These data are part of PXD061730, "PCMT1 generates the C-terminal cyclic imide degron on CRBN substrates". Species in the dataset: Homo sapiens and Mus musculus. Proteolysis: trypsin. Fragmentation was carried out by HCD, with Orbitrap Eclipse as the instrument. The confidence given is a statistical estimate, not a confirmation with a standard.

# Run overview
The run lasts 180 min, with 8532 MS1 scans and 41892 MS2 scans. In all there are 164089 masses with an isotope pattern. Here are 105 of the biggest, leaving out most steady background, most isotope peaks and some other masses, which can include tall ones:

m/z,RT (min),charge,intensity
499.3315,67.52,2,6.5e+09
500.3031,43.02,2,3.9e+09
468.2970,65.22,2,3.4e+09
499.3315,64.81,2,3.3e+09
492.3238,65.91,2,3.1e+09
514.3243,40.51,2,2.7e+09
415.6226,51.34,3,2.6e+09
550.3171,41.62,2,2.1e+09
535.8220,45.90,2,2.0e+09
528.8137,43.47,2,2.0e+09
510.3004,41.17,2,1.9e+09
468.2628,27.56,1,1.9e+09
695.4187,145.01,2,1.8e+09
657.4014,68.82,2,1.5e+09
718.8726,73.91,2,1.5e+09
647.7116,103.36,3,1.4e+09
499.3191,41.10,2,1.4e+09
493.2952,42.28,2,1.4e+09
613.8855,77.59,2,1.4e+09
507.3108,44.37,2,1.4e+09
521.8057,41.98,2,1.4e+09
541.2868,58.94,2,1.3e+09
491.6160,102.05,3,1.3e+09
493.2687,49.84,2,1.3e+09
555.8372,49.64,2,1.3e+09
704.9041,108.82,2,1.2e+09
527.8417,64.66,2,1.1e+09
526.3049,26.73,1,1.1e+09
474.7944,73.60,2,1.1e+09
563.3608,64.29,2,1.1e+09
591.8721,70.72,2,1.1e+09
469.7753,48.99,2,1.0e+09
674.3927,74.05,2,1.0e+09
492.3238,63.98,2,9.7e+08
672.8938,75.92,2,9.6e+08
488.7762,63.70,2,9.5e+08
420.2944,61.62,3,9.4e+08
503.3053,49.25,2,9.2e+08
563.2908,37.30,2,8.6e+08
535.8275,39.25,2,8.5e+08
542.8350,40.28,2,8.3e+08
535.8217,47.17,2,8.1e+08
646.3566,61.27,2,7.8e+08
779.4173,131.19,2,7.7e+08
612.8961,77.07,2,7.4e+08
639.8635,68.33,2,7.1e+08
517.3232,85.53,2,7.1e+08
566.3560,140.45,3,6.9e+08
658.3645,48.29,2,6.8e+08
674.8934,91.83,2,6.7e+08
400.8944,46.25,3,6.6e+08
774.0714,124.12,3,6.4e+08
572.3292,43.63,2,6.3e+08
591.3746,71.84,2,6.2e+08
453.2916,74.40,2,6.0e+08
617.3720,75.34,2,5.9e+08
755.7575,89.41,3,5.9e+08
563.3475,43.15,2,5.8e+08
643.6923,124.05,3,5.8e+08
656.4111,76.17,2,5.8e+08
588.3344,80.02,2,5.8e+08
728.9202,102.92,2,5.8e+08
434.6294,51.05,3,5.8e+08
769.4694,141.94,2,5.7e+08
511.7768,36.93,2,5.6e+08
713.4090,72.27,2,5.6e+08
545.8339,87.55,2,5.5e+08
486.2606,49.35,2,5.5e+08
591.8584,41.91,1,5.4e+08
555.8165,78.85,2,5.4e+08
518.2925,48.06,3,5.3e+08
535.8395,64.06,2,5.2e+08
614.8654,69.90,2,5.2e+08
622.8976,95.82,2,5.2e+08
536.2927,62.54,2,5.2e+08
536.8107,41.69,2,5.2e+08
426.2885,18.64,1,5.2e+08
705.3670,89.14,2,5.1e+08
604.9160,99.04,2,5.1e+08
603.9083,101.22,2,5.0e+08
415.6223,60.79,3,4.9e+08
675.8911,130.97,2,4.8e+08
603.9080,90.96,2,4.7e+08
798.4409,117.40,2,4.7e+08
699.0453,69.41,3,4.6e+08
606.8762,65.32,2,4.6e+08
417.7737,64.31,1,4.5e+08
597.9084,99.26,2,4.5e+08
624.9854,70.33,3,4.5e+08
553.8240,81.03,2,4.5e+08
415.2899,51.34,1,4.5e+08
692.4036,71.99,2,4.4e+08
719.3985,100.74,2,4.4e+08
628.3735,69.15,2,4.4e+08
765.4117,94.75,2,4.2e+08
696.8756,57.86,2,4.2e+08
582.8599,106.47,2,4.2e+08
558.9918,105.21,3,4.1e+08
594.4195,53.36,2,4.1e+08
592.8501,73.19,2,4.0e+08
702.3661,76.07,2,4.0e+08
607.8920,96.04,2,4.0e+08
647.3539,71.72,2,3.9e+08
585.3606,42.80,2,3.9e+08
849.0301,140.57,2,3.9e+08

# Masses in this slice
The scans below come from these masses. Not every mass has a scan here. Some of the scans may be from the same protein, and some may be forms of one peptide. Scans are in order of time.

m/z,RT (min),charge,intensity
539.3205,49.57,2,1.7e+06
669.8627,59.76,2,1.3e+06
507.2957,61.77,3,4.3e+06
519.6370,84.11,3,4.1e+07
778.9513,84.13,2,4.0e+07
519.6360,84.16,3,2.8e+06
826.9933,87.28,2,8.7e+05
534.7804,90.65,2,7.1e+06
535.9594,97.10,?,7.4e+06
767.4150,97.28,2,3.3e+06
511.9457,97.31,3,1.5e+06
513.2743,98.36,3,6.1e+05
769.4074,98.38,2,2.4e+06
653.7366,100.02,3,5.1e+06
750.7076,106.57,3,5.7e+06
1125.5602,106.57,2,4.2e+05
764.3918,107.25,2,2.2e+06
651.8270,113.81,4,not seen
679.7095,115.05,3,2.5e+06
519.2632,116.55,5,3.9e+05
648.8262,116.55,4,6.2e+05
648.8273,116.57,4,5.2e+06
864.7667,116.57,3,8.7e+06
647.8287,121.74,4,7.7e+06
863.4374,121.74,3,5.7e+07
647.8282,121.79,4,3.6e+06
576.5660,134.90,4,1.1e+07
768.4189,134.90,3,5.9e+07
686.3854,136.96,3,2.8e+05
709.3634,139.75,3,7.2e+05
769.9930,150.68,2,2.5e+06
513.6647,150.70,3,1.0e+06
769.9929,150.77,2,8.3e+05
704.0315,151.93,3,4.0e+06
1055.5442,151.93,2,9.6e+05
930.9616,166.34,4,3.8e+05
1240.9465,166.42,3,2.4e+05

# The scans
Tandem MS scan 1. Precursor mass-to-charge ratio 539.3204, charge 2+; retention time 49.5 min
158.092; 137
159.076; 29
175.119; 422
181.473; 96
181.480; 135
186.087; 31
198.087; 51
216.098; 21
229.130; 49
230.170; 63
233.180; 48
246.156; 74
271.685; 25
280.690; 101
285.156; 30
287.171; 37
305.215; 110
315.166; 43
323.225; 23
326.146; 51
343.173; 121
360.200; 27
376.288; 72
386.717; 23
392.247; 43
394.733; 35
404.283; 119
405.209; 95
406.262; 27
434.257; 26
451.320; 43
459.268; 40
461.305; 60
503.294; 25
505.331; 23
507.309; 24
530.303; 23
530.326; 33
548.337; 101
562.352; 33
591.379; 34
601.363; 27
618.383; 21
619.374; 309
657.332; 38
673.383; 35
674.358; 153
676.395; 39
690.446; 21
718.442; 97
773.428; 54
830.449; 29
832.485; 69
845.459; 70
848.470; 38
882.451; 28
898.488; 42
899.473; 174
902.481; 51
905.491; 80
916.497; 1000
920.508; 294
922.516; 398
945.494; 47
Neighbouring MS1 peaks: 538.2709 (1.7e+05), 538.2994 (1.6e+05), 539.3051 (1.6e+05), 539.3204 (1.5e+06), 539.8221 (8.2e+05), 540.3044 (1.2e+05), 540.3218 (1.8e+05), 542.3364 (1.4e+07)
Identified fragments:
175.119 → y1 +R
246.156 → y2 +A
360.200 → y3 +N
459.268 → y4 +V
530.303 → y5 +A
674.358 → y7 +GS
404.283 → b1 +(tmtpro)-V
461.305 → b2 +G
548.337 → b3 +S
619.374 → b4 +A
718.442 → b5 +V
832.485 → b6 +N
158.092 → y1-NH3
229.130 → y2-NH3
343.173 → y3-NH3
657.332 → y7-NH3
601.363 → b4-H2O
376.288 → a1
591.379 → a4
690.446 → a5
198.087 → int. GSA-H2O
216.098 → int. GSA
285.156 → int. AVN
315.166 → int. GSAV
305.215 → cleaved tag
Best match: (tmtpro)-VGSAVNAR 0.99
Source protein: RAD50-interacting protein 1 (Rint1, Q8BZ36)

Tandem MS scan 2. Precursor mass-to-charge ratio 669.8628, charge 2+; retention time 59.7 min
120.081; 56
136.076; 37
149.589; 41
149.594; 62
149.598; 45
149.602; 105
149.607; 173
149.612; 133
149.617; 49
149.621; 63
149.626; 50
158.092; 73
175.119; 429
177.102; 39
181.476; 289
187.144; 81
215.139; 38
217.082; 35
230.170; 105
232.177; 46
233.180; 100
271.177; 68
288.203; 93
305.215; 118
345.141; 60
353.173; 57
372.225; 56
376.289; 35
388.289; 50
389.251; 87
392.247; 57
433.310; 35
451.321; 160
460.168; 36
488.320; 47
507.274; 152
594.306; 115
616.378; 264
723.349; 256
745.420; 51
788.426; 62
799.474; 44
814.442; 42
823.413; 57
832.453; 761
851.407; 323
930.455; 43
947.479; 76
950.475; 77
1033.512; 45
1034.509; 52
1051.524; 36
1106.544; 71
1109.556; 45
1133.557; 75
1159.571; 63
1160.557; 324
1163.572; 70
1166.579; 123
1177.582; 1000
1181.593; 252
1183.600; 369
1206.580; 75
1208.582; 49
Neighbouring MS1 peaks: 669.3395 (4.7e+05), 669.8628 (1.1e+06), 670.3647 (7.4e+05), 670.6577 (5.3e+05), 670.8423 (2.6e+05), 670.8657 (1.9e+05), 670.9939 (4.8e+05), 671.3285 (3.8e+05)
Identified fragments:
175.119 → y1 +R
288.203 → y2 +L
389.251 → y3 +T
488.320 → y4 +V
616.378 → y5 +Q
745.420 → y6 +E
832.453 → y7 +S
947.479 → y8 +D
392.247 → b1 +(tmtpro)-S
507.274 → b2 +D
594.306 → b3 +S
723.349 → b4 +E
851.407 → b5 +Q
950.475 → b6 +V
1051.524 → b7 +T
158.092 → y1-NH3
271.177 → y2-NH3
372.225 → y3-NH3
814.442 → y7-H2O
930.455 → y8-NH3
1033.512 → b7-H2O
823.413 → a5
187.144 → int. TL-CO
215.139 → int. TL
217.082 → int. SE
345.141 → int. SEQ
460.168 → int. DSEQ
305.215 → cleaved tag
1034.509 → b7-H2O M+1
Best match: (tmtpro)-SDSEQVTLR 0.99
Source protein: Alpha-1A adrenergic receptor (Adra1a, P97718)

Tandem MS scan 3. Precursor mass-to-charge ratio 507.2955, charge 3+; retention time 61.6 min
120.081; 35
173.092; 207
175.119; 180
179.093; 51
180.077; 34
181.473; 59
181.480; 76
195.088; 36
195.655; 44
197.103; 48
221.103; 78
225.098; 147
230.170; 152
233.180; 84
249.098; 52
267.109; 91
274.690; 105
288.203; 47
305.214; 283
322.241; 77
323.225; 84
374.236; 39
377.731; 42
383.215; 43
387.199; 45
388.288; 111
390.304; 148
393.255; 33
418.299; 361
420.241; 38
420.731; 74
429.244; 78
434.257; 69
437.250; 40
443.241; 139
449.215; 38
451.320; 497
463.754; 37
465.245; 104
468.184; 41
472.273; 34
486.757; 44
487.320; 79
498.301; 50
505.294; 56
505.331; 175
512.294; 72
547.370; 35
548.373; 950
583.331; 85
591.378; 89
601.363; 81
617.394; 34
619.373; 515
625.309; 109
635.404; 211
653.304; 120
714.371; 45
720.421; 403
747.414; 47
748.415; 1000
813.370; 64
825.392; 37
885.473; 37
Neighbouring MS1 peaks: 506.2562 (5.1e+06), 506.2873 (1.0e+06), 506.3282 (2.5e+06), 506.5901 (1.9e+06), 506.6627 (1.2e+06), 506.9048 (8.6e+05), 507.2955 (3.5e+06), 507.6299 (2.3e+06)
Identified fragments:
451.320 → y1 +K(tmtpro)
548.373 → y2 +P
274.690 → y2^2+
635.404 → y3 +S
418.299 → b1 +(tmtpro)-I
505.331 → b2 +S
619.373 → b3 +N
748.415 → b4 +E
885.473 → b5 +H
443.241 → b5^2+
486.757 → b6^2+ +S
617.394 → y3-H2O
377.731 → y4-H2O^2+
487.320 → b2-H2O
601.363 → b3-H2O
390.304 → a1
591.378 → a3
720.421 → a4
197.103 → int. HS-CO
225.098 → int. HS
249.098 → int. EH-H2O
267.109 → int. EH
468.184 → int. SNEH
305.214 → cleaved tag
Best match: (tmtpro)-ISNEHSPK(tmtpro) 0.99
Source protein: Disks large-associated protein 1 (Dlgap1, Q9D415)

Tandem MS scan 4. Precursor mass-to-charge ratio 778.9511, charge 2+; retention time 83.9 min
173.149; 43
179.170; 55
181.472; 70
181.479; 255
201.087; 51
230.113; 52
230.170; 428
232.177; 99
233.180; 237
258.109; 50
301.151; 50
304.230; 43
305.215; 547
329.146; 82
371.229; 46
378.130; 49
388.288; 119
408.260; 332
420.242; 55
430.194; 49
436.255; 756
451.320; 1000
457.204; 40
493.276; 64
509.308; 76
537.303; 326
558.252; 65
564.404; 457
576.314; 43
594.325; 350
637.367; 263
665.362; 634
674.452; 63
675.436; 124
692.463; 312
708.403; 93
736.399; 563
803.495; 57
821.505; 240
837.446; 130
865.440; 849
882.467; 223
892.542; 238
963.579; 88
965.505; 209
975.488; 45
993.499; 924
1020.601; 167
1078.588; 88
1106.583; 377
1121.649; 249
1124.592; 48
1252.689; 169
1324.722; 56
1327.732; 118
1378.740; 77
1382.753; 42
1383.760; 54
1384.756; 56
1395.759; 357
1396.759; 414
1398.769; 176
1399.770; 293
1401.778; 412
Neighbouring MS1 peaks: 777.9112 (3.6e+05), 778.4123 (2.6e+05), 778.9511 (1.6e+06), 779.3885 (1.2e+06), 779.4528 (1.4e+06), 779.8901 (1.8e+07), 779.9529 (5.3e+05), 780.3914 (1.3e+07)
Identified fragments:
451.320 → y1 +K(tmtpro)
564.404 → y2 +I
692.463 → y3 +Q
821.505 → y4 +E
892.542 → y5 +A
963.579 → y6 +A
1020.601 → y7 +G
1121.649 → y8 +T
436.255 → b1 +(tmtpro)-M
537.303 → b2 +T
594.325 → b3 +G
665.362 → b4 +A
736.399 → b5 +A
865.440 → b6 +E
993.499 → b7 +Q
1106.583 → b8 +I
674.452 → y3-H2O
675.436 → y3-NH3
803.495 → y4-H2O
576.314 → b3-H2O
975.488 → b7-H2O
408.260 → a1
509.308 → a2
637.367 → a4
708.403 → a5
837.446 → a6
965.505 → a7
1078.588 → a8
201.087 → int. AE
230.113 → int. TGA
258.109 → int. EQ
301.151 → int. TGAA
329.146 → int. AEQ
305.215 → cleaved tag
Best match: (tmtpro)-MTGAAEQIK(tmtpro) 0.99
Source protein: Translationally-controlled tumor protein (Tpt1, P63028) (or a close relative)

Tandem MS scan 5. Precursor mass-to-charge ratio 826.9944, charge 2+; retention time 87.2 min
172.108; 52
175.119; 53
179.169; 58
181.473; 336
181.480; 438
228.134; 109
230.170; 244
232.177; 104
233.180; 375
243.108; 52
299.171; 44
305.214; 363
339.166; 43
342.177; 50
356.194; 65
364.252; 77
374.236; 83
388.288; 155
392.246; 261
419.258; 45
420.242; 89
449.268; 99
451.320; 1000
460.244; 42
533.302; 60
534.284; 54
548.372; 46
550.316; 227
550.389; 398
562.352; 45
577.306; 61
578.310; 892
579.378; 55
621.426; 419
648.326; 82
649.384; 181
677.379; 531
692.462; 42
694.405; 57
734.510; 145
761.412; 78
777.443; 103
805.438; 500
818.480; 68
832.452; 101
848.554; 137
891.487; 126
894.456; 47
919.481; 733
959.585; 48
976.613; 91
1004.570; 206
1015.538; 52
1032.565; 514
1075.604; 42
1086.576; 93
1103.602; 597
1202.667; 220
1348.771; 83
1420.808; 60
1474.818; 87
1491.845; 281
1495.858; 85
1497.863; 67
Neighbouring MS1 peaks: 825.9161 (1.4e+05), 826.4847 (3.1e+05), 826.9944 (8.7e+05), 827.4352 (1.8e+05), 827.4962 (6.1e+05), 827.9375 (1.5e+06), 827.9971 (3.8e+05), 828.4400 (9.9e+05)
Identified fragments:
451.320 → y1 +K(tmtpro)
550.389 → y2 +V
621.426 → y3 +A
734.510 → y4 +L
848.554 → y5 +N
976.613 → y6 +Q
392.246 → b1 +(tmtpro)-S
449.268 → b2 +G
578.310 → b3 +E
677.379 → b4 +V
805.438 → b5 +Q
919.481 → b6 +N
1032.565 → b7 +L
1103.602 → b8 +A
1202.667 → b9 +V
959.585 → y6-NH3
1015.538 → b7-NH3
1086.576 → b8-NH3
364.252 → a1
550.316 → a3
649.384 → a4
777.443 → a5
891.487 → a6
1004.570 → a7
1075.604 → a8
818.480 → prec-NH3^2+
228.134 → int. VQ
243.108 → int. QN
299.171 → int. NLA
342.177 → int. VQN
356.194 → int. QNL
305.214 → cleaved tag
Best match: (tmtpro)-SGEVQNLAVK(tmtpro) 0.99
Source protein: Cullin-associated NEDD8-dissociated protein 2 (Cand2, Q6ZQ73)

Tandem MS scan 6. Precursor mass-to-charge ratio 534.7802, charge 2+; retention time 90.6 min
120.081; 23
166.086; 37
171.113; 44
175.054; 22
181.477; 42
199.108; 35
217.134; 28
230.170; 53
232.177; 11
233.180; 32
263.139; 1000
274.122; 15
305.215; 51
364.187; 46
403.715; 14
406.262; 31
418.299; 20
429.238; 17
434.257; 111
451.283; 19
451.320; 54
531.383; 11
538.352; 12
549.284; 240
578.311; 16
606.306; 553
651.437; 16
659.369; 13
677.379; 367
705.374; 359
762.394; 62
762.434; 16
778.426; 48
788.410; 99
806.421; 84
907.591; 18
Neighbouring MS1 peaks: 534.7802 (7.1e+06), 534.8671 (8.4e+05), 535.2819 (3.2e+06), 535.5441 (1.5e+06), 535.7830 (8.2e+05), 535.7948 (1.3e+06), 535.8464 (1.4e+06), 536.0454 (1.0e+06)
Identified fragments:
166.086 → y1 +F
263.139 → y2 +P
364.187 → y3 +T
434.257 → b1 +(tmtpro)-E
549.284 → b2 +D
606.306 → b3 +G
705.374 → b4 +V
806.421 → b5 +T
788.410 → b5-H2O
406.262 → a1
578.311 → a3
677.379 → a4
778.426 → a5
171.113 → int. TP-CO
199.108 → int. TP
120.081 → immonium F
305.215 → cleaved tag
Best match: (tmtpro)-EDGVTPF 0.99
Source protein: Translationally-controlled tumor protein (Tpt1, P63028)

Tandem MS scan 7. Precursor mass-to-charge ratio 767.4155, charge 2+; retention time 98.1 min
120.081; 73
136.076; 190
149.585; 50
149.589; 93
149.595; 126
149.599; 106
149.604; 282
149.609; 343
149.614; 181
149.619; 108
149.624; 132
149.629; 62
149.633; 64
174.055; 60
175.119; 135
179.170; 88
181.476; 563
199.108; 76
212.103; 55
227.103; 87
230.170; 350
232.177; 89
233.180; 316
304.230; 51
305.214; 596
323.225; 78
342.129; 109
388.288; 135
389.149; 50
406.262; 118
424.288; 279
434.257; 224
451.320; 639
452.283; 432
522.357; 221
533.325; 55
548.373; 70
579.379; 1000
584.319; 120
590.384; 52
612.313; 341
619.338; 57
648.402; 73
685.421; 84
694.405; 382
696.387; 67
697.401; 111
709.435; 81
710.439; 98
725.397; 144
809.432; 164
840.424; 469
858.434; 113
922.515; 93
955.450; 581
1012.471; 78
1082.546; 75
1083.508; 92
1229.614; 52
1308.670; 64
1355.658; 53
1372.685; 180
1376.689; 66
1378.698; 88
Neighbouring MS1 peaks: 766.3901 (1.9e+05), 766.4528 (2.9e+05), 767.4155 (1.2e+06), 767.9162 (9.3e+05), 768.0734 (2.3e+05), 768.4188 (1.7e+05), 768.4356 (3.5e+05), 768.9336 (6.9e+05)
Identified fragments:
451.320 → y1 +K(tmtpro)
522.357 → y2 +A
579.379 → y3 +G
694.405 → y4 +N(deam)
809.432 → y5 +D
922.515 → y6 +L
1082.546 → y7 +C(cam)
452.283 → b1 +(tmtpro)-F
612.313 → b2 +C(cam)
725.397 → b3 +L
840.424 → b4 +D
955.450 → b5 +N(deam)
1012.471 → b6 +G
1083.508 → b7 +A
424.288 → a1
584.319 → a2
697.401 → a3
389.149 → int. C(cam)LD
120.081 → immonium F
305.214 → cleaved tag
Best match: (tmtpro)-FC(cam)LDN(deam)GAK(tmtpro) 0.99
Source protein: Phosphoglycerate kinase 1 (Pgk1, P09411)

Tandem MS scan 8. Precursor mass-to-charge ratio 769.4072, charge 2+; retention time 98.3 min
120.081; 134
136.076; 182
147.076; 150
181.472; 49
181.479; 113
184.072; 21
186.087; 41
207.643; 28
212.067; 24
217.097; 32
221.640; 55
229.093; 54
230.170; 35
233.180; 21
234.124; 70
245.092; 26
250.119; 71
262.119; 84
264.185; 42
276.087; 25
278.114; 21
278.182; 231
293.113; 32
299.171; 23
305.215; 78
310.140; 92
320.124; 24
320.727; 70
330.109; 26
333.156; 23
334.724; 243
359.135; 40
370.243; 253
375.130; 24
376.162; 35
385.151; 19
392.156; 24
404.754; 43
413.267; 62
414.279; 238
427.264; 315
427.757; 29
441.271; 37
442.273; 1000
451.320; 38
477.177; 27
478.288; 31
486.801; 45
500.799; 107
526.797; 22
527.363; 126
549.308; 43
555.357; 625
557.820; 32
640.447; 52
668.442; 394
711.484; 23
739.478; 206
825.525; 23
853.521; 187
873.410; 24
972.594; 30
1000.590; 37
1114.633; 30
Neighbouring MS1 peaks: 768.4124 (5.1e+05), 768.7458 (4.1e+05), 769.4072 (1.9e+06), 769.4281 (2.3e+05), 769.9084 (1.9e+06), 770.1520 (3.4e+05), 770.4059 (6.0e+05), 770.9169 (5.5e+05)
Identified fragments:
147.076 → y1 +Q
310.140 → y2 +Y
442.273 → b1 +(tmtpro)-H
555.357 → b2 +I
668.442 → b3 +L
739.478 → b4 +A
853.521 → b5 +N
427.264 → b5^2+
1000.590 → b6 +F
500.799 → b6^2+
1114.633 → b7 +N
557.820 → b7^2+
293.113 → y2-NH3
549.308 → b7-NH3^2+
414.279 → a1
527.363 → a2
640.447 → a3
711.484 → a4
825.525 → a5
972.594 → a6
186.087 → int. AN
229.093 → int. NN
234.124 → int. NF-CO
250.119 → int. NY-CO
262.119 → int. NF
278.114 → int. NY
299.171 → int. LAN
333.156 → int. ANF
376.162 → int. NFN
392.156 → int. NNY
120.081 → immonium F
136.076 → immonium Y
305.215 → cleaved tag
Best match: (tmtpro)-HILANFNNYQ 0.99
Source protein: Translationally-controlled tumor protein (Tpt1, P63028)

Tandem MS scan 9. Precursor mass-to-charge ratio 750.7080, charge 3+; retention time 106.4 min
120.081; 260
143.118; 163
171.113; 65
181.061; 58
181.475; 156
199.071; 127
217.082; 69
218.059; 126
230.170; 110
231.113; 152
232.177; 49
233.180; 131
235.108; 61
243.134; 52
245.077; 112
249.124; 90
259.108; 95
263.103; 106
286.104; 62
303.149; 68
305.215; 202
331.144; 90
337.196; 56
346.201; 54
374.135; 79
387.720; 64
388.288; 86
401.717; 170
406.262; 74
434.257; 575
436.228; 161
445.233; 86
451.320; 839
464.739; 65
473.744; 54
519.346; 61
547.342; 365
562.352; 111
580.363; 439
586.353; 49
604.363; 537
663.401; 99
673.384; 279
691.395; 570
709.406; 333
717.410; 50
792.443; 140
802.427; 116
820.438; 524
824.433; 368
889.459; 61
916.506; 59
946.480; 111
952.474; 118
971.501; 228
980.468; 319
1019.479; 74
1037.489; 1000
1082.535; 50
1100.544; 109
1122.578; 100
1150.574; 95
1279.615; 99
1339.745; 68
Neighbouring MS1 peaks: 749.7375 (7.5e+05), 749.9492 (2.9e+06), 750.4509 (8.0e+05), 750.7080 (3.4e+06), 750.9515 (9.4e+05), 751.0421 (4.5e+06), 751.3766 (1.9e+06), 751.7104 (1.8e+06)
Identified fragments:
451.320 → y1 +K(tmtpro)
580.363 → y2 +E
709.406 → y3 +E
824.433 → y4 +D
971.501 → y5 +F
1100.544 → y6 +E
434.257 → b1 +(tmtpro)-E
547.342 → b2 +L
604.363 → b3 +G
691.395 → b4 +S
820.438 → b5 +E
980.468 → b6 +C(cam)
1037.489 → b7 +G
1150.574 → b8 +I
1279.615 → b9 +E
562.352 → y2-H2O
346.201 → y3-H2O^2+
1082.535 → y6-H2O
586.353 → b3-H2O
673.384 → b4-H2O
802.427 → b5-H2O
1019.479 → b7-H2O
406.262 → a1
519.346 → a2
663.401 → a4
792.443 → a5
952.474 → a6
1122.578 → a8
143.118 → int. LG-CO
171.113 → int. LG
199.071 → int. SE-H2O
217.082 → int. SE
218.059 → int. C(cam)G
235.108 → int. FD-CO
243.134 → int. IE
245.077 → int. DE
263.103 → int. FD
331.144 → int. C(cam)GI
120.081 → immonium F
305.215 → cleaved tag
Best match: (tmtpro)-ELGSEC(cam)GIEFDEEK(tmtpro) 0.99
Source protein: Dolichyl-diphosphooligosaccharide--protein glycosyltransferase 48 kDa subunit (Ddost, O54734)

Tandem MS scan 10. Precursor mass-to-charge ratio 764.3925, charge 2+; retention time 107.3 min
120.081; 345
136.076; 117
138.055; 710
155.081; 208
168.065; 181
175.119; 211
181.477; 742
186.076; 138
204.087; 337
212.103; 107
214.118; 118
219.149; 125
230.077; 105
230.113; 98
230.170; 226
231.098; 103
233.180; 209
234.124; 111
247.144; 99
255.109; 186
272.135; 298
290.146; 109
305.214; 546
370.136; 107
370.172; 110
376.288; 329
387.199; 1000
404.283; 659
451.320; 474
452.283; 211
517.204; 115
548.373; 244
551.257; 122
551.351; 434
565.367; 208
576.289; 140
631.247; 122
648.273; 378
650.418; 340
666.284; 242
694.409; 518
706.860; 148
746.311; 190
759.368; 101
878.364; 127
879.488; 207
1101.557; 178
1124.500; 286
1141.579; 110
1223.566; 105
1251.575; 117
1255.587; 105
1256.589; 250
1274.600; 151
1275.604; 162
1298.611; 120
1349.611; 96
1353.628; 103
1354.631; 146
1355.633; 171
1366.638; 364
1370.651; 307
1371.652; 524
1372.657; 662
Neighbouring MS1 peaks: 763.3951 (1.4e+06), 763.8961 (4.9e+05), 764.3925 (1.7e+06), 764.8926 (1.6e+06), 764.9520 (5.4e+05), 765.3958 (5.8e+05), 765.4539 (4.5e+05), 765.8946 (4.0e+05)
Identified fragments:
231.098 → y2 +DP
387.199 → y3 +R
878.364 → y7
1124.500 → y9 +FV
404.283 → b1 +(tmtpro)-V
551.351 → b2 +F
650.418 → b3 +V
879.488 → b5 +DN
1141.579 → b7 +FD
706.860 → b9^2+ +RD
370.172 → y3-NH3
746.311 → y6-NH3
376.288 → a1
120.081 → immonium F
305.214 → cleaved tag
Best match: (tmtpro)-VFVDNFDRDP 0.99
Source protein: Voltage-dependent calcium channel subunit alpha-2/delta-3 (Cacna2d3, Q9Z1L5)

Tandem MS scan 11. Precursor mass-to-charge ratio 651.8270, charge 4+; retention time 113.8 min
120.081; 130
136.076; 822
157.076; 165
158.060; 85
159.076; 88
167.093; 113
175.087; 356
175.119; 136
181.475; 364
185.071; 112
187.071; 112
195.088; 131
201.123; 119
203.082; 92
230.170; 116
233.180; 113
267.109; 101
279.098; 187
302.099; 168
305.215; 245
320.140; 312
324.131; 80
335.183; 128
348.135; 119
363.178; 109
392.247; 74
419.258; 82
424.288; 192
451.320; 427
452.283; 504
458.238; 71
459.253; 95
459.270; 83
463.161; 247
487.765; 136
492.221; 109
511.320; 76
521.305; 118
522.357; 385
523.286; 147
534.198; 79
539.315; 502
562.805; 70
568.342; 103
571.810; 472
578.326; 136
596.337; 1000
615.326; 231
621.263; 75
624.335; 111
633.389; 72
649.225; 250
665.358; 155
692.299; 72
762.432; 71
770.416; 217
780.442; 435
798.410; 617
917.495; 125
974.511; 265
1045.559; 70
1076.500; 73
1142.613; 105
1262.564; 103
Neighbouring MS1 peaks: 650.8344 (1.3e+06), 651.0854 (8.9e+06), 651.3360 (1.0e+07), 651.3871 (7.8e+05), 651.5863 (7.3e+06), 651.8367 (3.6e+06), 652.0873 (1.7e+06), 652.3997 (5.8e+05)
Identified fragments:
451.320 → y1 +K(tmtpro)
522.357 → y2 +A
780.442 → y4 +EE
917.495 → y5 +H
459.253 → y5^2+
487.765 → y6^2+ +G
1045.559 → y7 +A
523.286 → y7^2+
1142.613 → y8 +P
571.810 → y8^2+
615.326 → y9^2+ +S
452.283 → b1 +(tmtpro)-F
539.315 → b2 +S
596.337 → b3 +G
798.410 → b4 +W(ox)
1076.500 → b6 +YD
1262.564 → b8 +AD
633.389 → y3-H2O
762.432 → y4-H2O
562.805 → y8-H2O^2+
521.305 → b2-H2O
578.326 → b3-H2O
424.288 → a1
511.320 → a2
568.342 → a3
770.416 → a4
159.076 → int. DA-CO
167.093 → int. GH-CO
187.071 → int. DA
195.088 → int. GH
201.123 → int. LS
267.109 → int. HE
279.098 → int. YD
302.099 → int. DAD
324.131 → int. GHE
363.178 → int. PAGH
492.221 → int. PAGHE
621.263 → int. PAGHEE
120.081 → immonium F
136.076 → immonium Y
305.215 → cleaved tag
Best match: (tmtpro)-FSGW(ox)YDADLSPAGHEEAK(tmtpro) 0.90
Source protein: Phosphoglycerate mutase 1 (Pgam1, Q9DBJ1)

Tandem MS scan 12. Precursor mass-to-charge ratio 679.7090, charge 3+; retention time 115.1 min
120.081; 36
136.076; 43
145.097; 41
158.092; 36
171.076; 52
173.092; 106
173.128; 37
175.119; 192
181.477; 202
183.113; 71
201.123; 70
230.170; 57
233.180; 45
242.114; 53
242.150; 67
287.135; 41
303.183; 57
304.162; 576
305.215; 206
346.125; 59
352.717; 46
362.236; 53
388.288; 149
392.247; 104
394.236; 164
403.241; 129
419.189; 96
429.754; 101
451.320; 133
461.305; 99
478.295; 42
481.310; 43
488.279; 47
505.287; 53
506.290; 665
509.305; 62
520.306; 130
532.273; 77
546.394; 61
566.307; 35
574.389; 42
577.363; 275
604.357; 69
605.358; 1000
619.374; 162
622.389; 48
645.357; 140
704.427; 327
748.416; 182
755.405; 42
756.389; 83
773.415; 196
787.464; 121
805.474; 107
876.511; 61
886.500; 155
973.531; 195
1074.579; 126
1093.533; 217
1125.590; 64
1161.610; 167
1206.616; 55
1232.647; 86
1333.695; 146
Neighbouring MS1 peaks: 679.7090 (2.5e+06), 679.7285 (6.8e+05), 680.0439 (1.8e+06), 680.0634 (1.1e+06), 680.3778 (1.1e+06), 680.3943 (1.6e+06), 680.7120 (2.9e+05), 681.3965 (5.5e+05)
Identified fragments:
175.119 → y1 +R
304.162 → y2 +E
419.189 → y3 +D
532.273 → y4 +L
645.357 → y5 +L
773.415 → y6 +Q
886.500 → y7 +I
973.531 → y8 +S
1074.579 → y9 +T
1161.610 → y10 +S
1232.647 → y11 +A
1333.695 → y12 +T
392.247 → b1 +(tmtpro)-S
506.290 → b2 +N
605.358 → b3 +V
704.427 → b4 +V
805.474 → b5 +T
876.511 → b6 +A
158.092 → y1-NH3
287.135 → y2-NH3
755.405 → y6-H2O
756.389 → y6-NH3
488.279 → b2-H2O
787.464 → b5-H2O
478.295 → a2
577.363 → a3
145.097 → int. TA-CO
173.092 → int. TA
173.128 → int. VT-CO
183.113 → int. VT-H2O
201.123 → int. VT
242.150 → int. IQ
305.215 → cleaved tag
Best match: (tmtpro)-SNVVTASTSIQLLDER 0.99
Source protein: Voltage-dependent calcium channel subunit alpha-2/delta-3 (Cacna2d3, Q9Z1L5)

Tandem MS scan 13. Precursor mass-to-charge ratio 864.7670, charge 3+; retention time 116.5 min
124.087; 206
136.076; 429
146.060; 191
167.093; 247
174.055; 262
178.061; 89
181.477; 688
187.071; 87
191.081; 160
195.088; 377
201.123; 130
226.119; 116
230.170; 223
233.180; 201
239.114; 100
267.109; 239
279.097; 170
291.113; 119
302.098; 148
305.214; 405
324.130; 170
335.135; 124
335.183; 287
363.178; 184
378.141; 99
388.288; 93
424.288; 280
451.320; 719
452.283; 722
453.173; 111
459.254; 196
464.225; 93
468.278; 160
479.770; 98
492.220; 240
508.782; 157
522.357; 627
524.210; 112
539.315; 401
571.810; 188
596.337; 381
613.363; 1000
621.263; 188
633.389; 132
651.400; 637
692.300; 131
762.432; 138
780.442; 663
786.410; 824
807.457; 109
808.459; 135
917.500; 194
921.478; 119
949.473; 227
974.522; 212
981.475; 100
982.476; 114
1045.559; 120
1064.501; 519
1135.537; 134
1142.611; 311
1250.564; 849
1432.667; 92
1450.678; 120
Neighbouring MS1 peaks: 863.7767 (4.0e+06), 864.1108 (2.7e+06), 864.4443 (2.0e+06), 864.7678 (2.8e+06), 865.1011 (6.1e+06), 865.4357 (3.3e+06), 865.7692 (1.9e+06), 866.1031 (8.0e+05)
Against scan 11, the neutral mass is about 12.00 Da lighter. The peaks in common include scan 11's y1, y2, y4, y5, y5^2+, y7, y8 and y8^2+. Shifted by that mass: that scan's b4 to 786.410, b6 to 1064.501, b8 to 1250.564.
Identified fragments:
451.320 → y1 +K(tmtpro)
522.357 → y2 +A
651.400 → y3 +E
780.442 → y4 +E
917.500 → y5 +H
459.254 → y5^2+
974.522 → y6 +G
1045.559 → y7 +A
1142.611 → y8 +P
571.810 → y8^2+
452.283 → b1 +(tmtpro)-F
539.315 → b2 +S
596.337 → b3 +G
786.410 → b4 +W(kyn)
949.473 → b5 +Y
1064.501 → b6 +D
1135.537 → b7 +A
1250.564 → b8 +D
1450.678 → b10 +LS
633.389 → y3-H2O
762.432 → y4-H2O
1432.667 → b10-H2O
424.288 → a1
921.478 → a5
167.093 → int. GH-CO
187.071 → int. DA
195.088 → int. GH
201.123 → int. LS
226.119 → int. PAG
239.114 → int. HE-CO
267.109 → int. HE
279.097 → int. YD
302.098 → int. DAD
324.130 → int. GHE
335.135 → int. SGW(kyn)
363.178 → int. PAGH
453.173 → int. GHEE
492.220 → int. PAGHE
621.263 → int. PAGHEE
136.076 → immonium Y
305.214 → cleaved tag
Best match: (tmtpro)-FSGW(kyn)YDADLSPAGHEEAK(tmtpro) 0.90
Source protein: Phosphoglycerate mutase 1 (Pgam1, Q9DBJ1)

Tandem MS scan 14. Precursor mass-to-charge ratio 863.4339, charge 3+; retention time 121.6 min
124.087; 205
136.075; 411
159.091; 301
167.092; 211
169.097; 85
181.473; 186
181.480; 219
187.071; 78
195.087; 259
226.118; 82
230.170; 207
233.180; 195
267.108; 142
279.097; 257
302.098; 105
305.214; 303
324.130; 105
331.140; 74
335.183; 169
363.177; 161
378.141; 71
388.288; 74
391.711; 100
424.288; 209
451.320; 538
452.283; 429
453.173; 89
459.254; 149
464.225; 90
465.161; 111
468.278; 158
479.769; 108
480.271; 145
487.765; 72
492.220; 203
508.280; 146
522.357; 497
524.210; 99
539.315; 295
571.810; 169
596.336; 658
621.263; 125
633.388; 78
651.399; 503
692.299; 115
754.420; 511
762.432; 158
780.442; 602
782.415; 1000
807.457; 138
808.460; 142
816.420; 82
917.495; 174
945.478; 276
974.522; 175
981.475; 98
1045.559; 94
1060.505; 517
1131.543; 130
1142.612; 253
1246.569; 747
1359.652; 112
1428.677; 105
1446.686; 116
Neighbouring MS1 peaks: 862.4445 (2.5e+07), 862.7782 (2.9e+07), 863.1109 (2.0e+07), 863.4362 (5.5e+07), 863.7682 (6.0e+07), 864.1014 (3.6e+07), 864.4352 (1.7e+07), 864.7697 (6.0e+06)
Relative to scan 13, this peptide measures about 4.00 Da lighter. Shared peaks include scan 13's y3, y4, y5, y5^2+, y6, y7, y8 and y8^2+. Shifted by that mass: that scan's b4 to 782.415, b5 to 945.478, b6 to 1060.505, b7 to 1131.543, b8 to 1246.569.
Identified fragments:
451.320 → y1 +K(tmtpro)
522.357 → y2 +A
651.399 → y3 +E
780.442 → y4 +E
917.495 → y5 +H
459.254 → y5^2+
974.522 → y6 +G
487.765 → y6^2+
1045.559 → y7 +A
1142.612 → y8 +P
571.810 → y8^2+
452.283 → b1 +(tmtpro)-F
539.315 → b2 +S
596.336 → b3 +G
782.415 → b4 +W
945.478 → b5 +Y
1060.505 → b6 +D
1131.543 → b7 +A
1246.569 → b8 +D
1359.652 → b9 +L
1446.686 → b10 +S
633.388 → y3-H2O
762.432 → y4-H2O
1428.677 → b10-H2O
424.288 → a1
754.420 → a4
167.092 → int. GH-CO
169.097 → int. PA
187.071 → int. DA
195.087 → int. GH
226.118 → int. PAG
267.108 → int. HE
279.097 → int. YD
302.098 → int. DAD
324.130 → int. GHE
331.140 → int. SGW
363.177 → int. PAGH
453.173 → int. GHEE
465.161 → int. YDAD
492.220 → int. PAGHE
621.263 → int. PAGHEE
136.075 → immonium Y
159.091 → immonium W
305.214 → cleaved tag
Best match: (tmtpro)-FSGWYDADLSPAGHEEAK(tmtpro) 0.99
Source protein: Phosphoglycerate mutase 1 (Pgam1, Q9DBJ1)

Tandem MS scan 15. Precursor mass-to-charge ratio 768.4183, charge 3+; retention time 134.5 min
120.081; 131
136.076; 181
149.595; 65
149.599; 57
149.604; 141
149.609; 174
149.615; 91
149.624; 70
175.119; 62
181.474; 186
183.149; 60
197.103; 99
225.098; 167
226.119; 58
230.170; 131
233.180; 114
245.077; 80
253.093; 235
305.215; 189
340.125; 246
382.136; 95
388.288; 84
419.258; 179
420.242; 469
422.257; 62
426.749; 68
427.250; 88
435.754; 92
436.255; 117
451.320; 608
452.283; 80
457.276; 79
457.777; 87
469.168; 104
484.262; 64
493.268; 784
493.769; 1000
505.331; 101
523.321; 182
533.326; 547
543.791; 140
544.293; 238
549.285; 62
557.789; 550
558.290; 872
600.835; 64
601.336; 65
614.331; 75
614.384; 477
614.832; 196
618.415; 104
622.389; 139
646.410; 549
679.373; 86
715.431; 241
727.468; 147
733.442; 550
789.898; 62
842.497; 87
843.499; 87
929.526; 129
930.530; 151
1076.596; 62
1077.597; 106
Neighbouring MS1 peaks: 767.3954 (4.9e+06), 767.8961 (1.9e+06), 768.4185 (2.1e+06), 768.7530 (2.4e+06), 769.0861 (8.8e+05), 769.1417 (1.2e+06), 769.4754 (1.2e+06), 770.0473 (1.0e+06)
Identified fragments:
451.320 → y1 +K(tmtpro)
614.384 → y2 +Y
727.468 → y3 +I
842.497 → y4 +D
929.526 → y5 +S
1076.596 → y6 +F
420.242 → b1 +(tmtpro)-D
533.326 → b2 +L
646.410 → b3 +I
733.442 → b4 +S
435.754 → b5^2+ +H
493.268 → b6^2+ +D
557.789 → b7^2+ +E
614.331 → b8^2+ +L
715.431 → b4-H2O
426.749 → b5-H2O^2+
484.262 → b6-H2O^2+
505.331 → a2
618.415 → a3
197.103 → int. SH-CO
225.098 → int. SH
245.077 → int. DE
253.093 → int. HD
340.125 → int. SHD
382.136 → int. HDE
469.168 → int. SHDE
120.081 → immonium F
136.076 → immonium Y
305.215 → cleaved tag
843.499 → y4 M+1
930.530 → y5 M+1
Best match: (tmtpro)-DLISHDELFSDIYK(tmtpro) 0.99
Source protein: Translationally-controlled tumor protein (Tpt1, P63028)

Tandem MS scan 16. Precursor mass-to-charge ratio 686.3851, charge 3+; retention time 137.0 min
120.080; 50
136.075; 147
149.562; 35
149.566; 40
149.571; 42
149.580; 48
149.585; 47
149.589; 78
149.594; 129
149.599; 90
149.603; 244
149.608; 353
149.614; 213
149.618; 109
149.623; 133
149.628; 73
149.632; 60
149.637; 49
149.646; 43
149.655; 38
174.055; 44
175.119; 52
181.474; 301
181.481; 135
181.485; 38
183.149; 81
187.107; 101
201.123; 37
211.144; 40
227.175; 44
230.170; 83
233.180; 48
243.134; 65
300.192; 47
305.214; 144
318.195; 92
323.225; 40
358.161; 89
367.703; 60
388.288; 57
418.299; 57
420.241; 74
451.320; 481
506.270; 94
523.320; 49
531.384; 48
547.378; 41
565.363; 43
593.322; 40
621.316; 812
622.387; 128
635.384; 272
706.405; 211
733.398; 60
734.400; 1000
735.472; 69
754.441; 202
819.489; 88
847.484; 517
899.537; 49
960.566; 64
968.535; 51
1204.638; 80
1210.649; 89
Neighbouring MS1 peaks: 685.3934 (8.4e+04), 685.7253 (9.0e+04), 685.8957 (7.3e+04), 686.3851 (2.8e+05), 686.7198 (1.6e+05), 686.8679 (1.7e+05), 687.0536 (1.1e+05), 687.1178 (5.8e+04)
Identified fragments:
451.320 → y1 +K(tmtpro)
754.441 → y3 +TW(ox)
968.535 → y5 +DV
420.241 → b1 +(tmtpro)-D
621.316 → b3 +SN
734.400 → b4 +L
847.484 → b5 +L
960.566 → b6 +L
1204.638 → b8 +ED
635.384 → y2-H2O
593.322 → a3
706.405 → a4
819.489 → a5
201.123 → int. VT
227.175 → int. LL
243.134 → int. LE
358.161 → int. LED
305.214 → cleaved tag
Best match: (tmtpro)-DSNLLLEDVTW(ox)K(tmtpro) 0.75
Source protein: Pyruvate dehydrogenase phosphatase regulatory subunit, mitochondrial (Pdpr, Q7TSQ8), if the peptide is right

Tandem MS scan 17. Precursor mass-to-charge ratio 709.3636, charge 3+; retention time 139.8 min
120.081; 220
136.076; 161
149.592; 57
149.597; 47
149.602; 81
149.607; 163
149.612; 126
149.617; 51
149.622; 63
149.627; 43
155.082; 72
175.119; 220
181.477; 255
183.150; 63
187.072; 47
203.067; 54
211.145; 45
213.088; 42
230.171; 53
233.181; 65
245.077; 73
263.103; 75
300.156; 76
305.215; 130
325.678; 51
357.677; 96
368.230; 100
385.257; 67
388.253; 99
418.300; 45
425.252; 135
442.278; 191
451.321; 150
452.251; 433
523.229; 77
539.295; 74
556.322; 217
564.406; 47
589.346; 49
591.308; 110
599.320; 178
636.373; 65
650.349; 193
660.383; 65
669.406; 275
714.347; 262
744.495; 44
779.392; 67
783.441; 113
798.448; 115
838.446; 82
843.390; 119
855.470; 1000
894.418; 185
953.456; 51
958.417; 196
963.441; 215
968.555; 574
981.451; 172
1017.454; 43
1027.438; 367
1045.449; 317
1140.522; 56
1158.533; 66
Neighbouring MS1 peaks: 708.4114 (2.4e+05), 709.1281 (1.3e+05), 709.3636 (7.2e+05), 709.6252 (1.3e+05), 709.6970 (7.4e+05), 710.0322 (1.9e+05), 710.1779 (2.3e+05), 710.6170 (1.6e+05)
Identified fragments:
175.119 → y1 +R
385.257 → y3 +PL
442.278 → y4 +G
556.322 → y5 +N
669.406 → y6 +L
798.448 → y7 +E
855.470 → y8 +G
968.555 → y9 +L
452.251 → b1 +(tmtpro)-M(ox)
599.320 → b2 +F
714.347 → b3 +D
843.390 → b4 +E
958.417 → b5 +D
1045.449 → b6 +S
1158.533 → b7 +I
368.230 → y3-NH3
425.252 → y4-NH3
539.295 → y5-NH3
838.446 → y8-NH3
650.349 → b3-CH4SO
779.392 → b4-CH4SO
894.418 → b5-CH4SO
981.451 → b6-CH4SO
1027.438 → b6-H2O
1140.522 → b7-H2O
1017.454 → a6
155.082 → int. GP
183.150 → int. PL-CO
187.072 → int. GE
203.067 → int. DS
211.145 → int. PL
245.077 → int. DE
263.103 → int. FD
300.156 → int. LGE
120.081 → immonium F
305.215 → cleaved tag
Best match: (tmtpro)-M(ox)FDEDSILGELNGPLR 0.99
Source protein: Potassium/sodium hyperpolarization-activated cyclic nucleotide-gated channel 2 (Hcn2, O88703)

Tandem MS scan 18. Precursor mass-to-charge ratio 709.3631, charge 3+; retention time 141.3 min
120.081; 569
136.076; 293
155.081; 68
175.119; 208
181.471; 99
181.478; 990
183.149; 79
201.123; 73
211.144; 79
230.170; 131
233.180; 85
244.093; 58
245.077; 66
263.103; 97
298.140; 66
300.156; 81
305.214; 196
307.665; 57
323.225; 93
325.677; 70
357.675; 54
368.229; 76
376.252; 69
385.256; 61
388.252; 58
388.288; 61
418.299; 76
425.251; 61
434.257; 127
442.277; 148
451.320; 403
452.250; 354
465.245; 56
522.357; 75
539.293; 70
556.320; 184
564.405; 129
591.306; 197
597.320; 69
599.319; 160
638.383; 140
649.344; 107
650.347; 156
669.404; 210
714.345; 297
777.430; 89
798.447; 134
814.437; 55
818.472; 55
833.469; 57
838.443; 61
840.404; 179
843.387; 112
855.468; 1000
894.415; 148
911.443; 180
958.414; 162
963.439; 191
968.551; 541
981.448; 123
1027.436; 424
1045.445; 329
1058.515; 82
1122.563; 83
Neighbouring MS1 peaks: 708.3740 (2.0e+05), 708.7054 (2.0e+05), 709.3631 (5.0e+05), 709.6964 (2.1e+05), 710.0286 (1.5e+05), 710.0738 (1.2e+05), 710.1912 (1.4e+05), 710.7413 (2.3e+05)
The same precursor as scan 17. Recurring here: that scan's y1, y3, y4, y5, y6, y7, y8 and y9.
Identified fragments:
175.119 → y1 +R
385.256 → y3 +PL
442.277 → y4 +G
556.320 → y5 +N
669.404 → y6 +L
798.447 → y7 +E
855.468 → y8 +G
968.551 → y9 +L
452.250 → b1 +(tmtpro)-M(ox)
599.319 → b2 +F
714.345 → b3 +D
843.387 → b4 +E
958.414 → b5 +D
1045.445 → b6 +S
368.229 → y3-NH3
425.251 → y4-NH3
539.293 → y5-NH3
838.443 → y8-NH3
650.347 → b3-CH4SO
894.415 → b5-CH4SO
981.448 → b6-CH4SO
1027.436 → b6-H2O
155.081 → int. GP
183.149 → int. PL-CO
201.123 → int. SI
211.144 → int. PL
245.077 → int. DE
263.103 → int. FD
300.156 → int. LGE
120.081 → immonium F
305.214 → cleaved tag
Best match: (tmtpro)-M(ox)FDEDSILGELNGPLR 0.99
Source protein: Potassium/sodium hyperpolarization-activated cyclic nucleotide-gated channel 2 (Hcn2, O88703)

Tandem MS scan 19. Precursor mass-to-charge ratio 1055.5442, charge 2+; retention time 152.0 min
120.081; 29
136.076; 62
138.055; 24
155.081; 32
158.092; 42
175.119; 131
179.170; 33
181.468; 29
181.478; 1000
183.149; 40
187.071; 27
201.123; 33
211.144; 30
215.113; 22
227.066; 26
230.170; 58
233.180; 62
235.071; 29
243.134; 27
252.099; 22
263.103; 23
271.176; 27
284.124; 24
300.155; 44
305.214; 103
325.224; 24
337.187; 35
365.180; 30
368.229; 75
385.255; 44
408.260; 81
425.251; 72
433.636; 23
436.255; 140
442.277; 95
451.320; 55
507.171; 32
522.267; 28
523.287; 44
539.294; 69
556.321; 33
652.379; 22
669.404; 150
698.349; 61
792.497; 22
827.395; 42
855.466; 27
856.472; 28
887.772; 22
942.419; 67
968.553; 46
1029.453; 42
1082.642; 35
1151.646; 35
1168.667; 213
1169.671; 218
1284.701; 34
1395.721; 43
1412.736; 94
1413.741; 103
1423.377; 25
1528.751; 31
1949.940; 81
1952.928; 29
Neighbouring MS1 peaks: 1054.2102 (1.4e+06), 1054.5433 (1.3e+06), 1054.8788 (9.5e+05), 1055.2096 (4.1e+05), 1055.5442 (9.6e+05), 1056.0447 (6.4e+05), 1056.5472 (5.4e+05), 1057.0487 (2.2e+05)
Against scan 18, this peptide measures about 15.99 Da lighter. Shared peaks include scan 18's y1, y3, y4, y5, y6, y8 and y9. Shifted by that mass: that scan's b1 to 436.255, b3 to 698.349, b4 to 827.395, b5 to 942.419, b6 to 1029.453.
Identified fragments:
175.119 → y1 +R
385.255 → y3 +PL
442.277 → y4 +G
556.321 → y5 +N
669.404 → y6 +L
855.466 → y8 +GE
968.553 → y9 +L
1168.667 → y11 +SI
1412.736 → y13 +ED
436.255 → b1 +(tmtpro)-M
698.349 → b3 +FD
827.395 → b4 +E
942.419 → b5 +D
1029.453 → b6 +S
158.092 → y1-NH3
271.176 → y2-NH3
368.229 → y3-NH3
425.251 → y4-NH3
539.294 → y5-NH3
652.379 → y6-NH3
1151.646 → y11-NH3
1395.721 → y13-NH3
408.260 → a1
300.155 → int. LGE
507.171 → int. FDED
120.081 → immonium F
305.214 → cleaved tag
856.472 → y8 M+1
1169.671 → y11 M+1
1413.741 → y13 M+1
Best match: (tmtpro)-MFDEDSILGELNGPLR 0.99
Source protein: Potassium/sodium hyperpolarization-activated cyclic nucleotide-gated channel 2 (Hcn2, O88703)

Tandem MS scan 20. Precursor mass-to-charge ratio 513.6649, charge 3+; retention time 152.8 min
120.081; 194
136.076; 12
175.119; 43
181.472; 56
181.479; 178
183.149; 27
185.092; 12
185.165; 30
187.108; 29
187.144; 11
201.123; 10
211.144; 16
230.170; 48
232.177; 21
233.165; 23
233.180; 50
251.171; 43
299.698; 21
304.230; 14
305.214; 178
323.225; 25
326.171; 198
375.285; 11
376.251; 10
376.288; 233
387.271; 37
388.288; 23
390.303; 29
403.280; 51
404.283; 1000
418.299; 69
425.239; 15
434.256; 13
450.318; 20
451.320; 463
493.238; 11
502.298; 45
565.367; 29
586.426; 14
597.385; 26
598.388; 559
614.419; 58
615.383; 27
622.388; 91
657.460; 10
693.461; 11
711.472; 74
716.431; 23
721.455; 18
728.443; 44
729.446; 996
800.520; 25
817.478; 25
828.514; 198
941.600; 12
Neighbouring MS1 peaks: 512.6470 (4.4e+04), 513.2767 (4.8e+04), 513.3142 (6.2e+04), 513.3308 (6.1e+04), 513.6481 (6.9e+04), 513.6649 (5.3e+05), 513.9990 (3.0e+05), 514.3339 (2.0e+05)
Identified fragments:
451.320 → y1 +K(tmtpro)
598.388 → y2 +F
299.698 → y2^2+
711.472 → y3 +I
404.283 → b1 +(tmtpro)-V
614.419 → b3 +PL
729.446 → b4 +D
828.514 → b5 +V
941.600 → b6 +I
693.461 → y3-H2O
376.288 → a1
586.426 → a3
800.520 → a5
183.149 → int. PL-CO
211.144 → int. PL
326.171 → int. PLD
425.239 → int. PLDV
120.081 → immonium F
305.214 → cleaved tag
Best match: (tmtpro)-VPLDVIFK(tmtpro) 0.99
Source protein: Lysosome-associated membrane glycoprotein 2 (Lamp2, P17047)

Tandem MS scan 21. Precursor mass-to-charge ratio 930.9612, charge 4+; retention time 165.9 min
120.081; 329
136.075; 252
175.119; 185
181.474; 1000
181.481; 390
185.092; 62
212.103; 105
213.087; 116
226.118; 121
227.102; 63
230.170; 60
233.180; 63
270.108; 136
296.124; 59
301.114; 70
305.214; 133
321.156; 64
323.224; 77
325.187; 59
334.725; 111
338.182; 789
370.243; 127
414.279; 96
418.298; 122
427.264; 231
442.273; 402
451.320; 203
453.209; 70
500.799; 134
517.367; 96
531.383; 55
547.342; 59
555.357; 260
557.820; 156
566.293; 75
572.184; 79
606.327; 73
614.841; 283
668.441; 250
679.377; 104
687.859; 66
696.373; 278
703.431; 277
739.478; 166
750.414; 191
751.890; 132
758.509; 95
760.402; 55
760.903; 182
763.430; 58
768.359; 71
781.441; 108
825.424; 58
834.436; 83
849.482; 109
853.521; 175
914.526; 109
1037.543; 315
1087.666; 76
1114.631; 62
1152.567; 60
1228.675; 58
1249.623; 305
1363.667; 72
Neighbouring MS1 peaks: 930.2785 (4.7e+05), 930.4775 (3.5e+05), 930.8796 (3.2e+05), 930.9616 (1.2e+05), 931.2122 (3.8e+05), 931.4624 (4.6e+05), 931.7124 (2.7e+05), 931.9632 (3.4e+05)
Compared with scan 8, this peptide measures about 2183.02 Da heavier. The peaks in common include that scan's b2, b3, b4, b5, b5^2+, b6^2+, b7 and b7^2+.
Identified fragments:
175.119 → y1 +R
338.182 → y2 +Y
453.209 → y3 +D
566.293 → y4 +L
679.377 → y5 +L
750.414 → y6 +A
849.482 → y7 +V
1037.543 → y9 +GM
1152.567 → y10 +D
1249.623 → y11 +P
1363.667 → y12 +N
442.273 → b1 +(tmtpro)-H
555.357 → b2 +I
668.441 → b3 +L
334.725 → b3^2+
739.478 → b4 +A
370.243 → b4^2+
853.521 → b5 +N
427.264 → b5^2+
500.799 → b6^2+ +F
1114.631 → b7 +N
557.820 → b7^2+
1228.675 → b8 +N
614.841 → b8^2+
696.373 → b9^2+ +Y
760.402 → b10^2+ +Q
321.156 → y2-NH3
606.327 → b8-NH3^2+
687.859 → b9-NH3^2+
751.890 → b10-NH3^2+
825.424 → b11-NH3^2+
414.279 → a1
185.092 → int. PD-CO
212.103 → int. NP
213.087 → int. PD
270.108 → int. PDG
301.114 → int. GEN
120.081 → immonium F
136.075 → immonium Y
305.214 → cleaved tag
Best match: (tmtpro)-HILANFNNYQFFIGENMNPDGMVALLDYR 0.99
Source protein: Translationally-controlled tumor protein (Tpt1, P63028)

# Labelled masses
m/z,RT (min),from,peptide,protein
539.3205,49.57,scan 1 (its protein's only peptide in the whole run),(tmtpro)-VGSAVNAR,Rint1 (rests on one peptide)
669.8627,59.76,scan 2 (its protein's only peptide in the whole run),(tmtpro)-SDSEQVTLR,Adra1a (rests on one peptide)
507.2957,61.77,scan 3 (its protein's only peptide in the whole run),(tmtpro)-ISNEHSPK(tmtpro),Dlgap1 (rests on one peptide)
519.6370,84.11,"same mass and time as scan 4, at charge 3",(tmtpro)-MTGAAEQIK(tmtpro),Tpt1 (or a close relative)
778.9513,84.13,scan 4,(tmtpro)-MTGAAEQIK(tmtpro),Tpt1 (or a close relative)
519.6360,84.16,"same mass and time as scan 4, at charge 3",(tmtpro)-MTGAAEQIK(tmtpro),Tpt1 (or a close relative)
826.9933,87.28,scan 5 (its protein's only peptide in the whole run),(tmtpro)-SGEVQNLAVK(tmtpro),Cand2 (rests on one peptide)
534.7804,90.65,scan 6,(tmtpro)-EDGVTPF,Tpt1
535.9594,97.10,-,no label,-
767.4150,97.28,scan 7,(tmtpro)-FC(cam)LDN(deam)GAK(tmtpro),Pgk1
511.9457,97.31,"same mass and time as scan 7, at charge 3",(tmtpro)-FC(cam)LDN(deam)GAK(tmtpro),Pgk1
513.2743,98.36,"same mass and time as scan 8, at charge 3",(tmtpro)-HILANFNNYQ,Tpt1
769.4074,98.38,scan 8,(tmtpro)-HILANFNNYQ,Tpt1
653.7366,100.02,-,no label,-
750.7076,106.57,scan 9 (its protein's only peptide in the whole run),(tmtpro)-ELGSEC(cam)GIEFDEEK(tmtpro),Ddost (rests on one peptide)
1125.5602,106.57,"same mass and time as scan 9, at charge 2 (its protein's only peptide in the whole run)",(tmtpro)-ELGSEC(cam)GIEFDEEK(tmtpro),Ddost (rests on one peptide)
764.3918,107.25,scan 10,(tmtpro)-VFVDNFDRDP,Cacna2d3
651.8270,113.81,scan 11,(tmtpro)-FSGW(ox)YDADLSPAGHEEAK(tmtpro),Pgam1
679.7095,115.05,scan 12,(tmtpro)-SNVVTASTSIQLLDER,Cacna2d3
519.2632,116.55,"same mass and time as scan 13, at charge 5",(tmtpro)-FSGW(kyn)YDADLSPAGHEEAK(tmtpro),Pgam1
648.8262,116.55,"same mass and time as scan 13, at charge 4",(tmtpro)-FSGW(kyn)YDADLSPAGHEEAK(tmtpro),Pgam1
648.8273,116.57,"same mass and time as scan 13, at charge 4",(tmtpro)-FSGW(kyn)YDADLSPAGHEEAK(tmtpro),Pgam1
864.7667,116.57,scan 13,(tmtpro)-FSGW(kyn)YDADLSPAGHEEAK(tmtpro),Pgam1
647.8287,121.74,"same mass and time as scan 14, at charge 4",(tmtpro)-FSGWYDADLSPAGHEEAK(tmtpro),Pgam1
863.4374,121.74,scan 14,(tmtpro)-FSGWYDADLSPAGHEEAK(tmtpro),Pgam1
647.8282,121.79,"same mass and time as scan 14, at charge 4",(tmtpro)-FSGWYDADLSPAGHEEAK(tmtpro),Pgam1
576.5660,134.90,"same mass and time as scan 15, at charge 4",(tmtpro)-DLISHDELFSDIYK(tmtpro),Tpt1
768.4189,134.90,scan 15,(tmtpro)-DLISHDELFSDIYK(tmtpro),Tpt1
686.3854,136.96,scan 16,(tmtpro)-DSNLLLEDVTW(ox)K(tmtpro) (uncertain),"Pdpr, if the peptide is right"
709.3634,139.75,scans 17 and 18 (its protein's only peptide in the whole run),(tmtpro)-M(ox)FDEDSILGELNGPLR,Hcn2 (rests on one peptide)
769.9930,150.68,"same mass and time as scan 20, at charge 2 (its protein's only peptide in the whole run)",(tmtpro)-VPLDVIFK(tmtpro),Lamp2 (rests on one peptide)
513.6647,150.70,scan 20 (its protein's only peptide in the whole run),(tmtpro)-VPLDVIFK(tmtpro),Lamp2 (rests on one peptide)
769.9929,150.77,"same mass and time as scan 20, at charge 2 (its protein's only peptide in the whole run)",(tmtpro)-VPLDVIFK(tmtpro),Lamp2 (rests on one peptide)
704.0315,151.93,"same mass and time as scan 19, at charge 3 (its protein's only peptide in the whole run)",(tmtpro)-MFDEDSILGELNGPLR,Hcn2 (rests on one peptide)
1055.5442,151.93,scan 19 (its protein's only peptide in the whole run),(tmtpro)-MFDEDSILGELNGPLR,Hcn2 (rests on one peptide)
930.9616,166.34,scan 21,(tmtpro)-HILANFNNYQFFIGENMNPDGMVALLDYR,Tpt1
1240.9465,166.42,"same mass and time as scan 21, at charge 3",(tmtpro)-HILANFNNYQFFIGENMNPDGMVALLDYR,Tpt1

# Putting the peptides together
- Scans 4, 6, 8, 15 and 21: 5 peptides of Translationally-controlled tumor protein (Tpt1, P63028). These scans cover residues 6-19 and 115-159 of its 172 residues. 1 of the peptides could also come from a close relative.
- Scans 10 and 12: 2 peptides of Voltage-dependent calcium channel subunit alpha-2/delta-3 (Cacna2d3, Q9Z1L5). These scans cover residues 198-207 and 795-810 of its 1091 residues.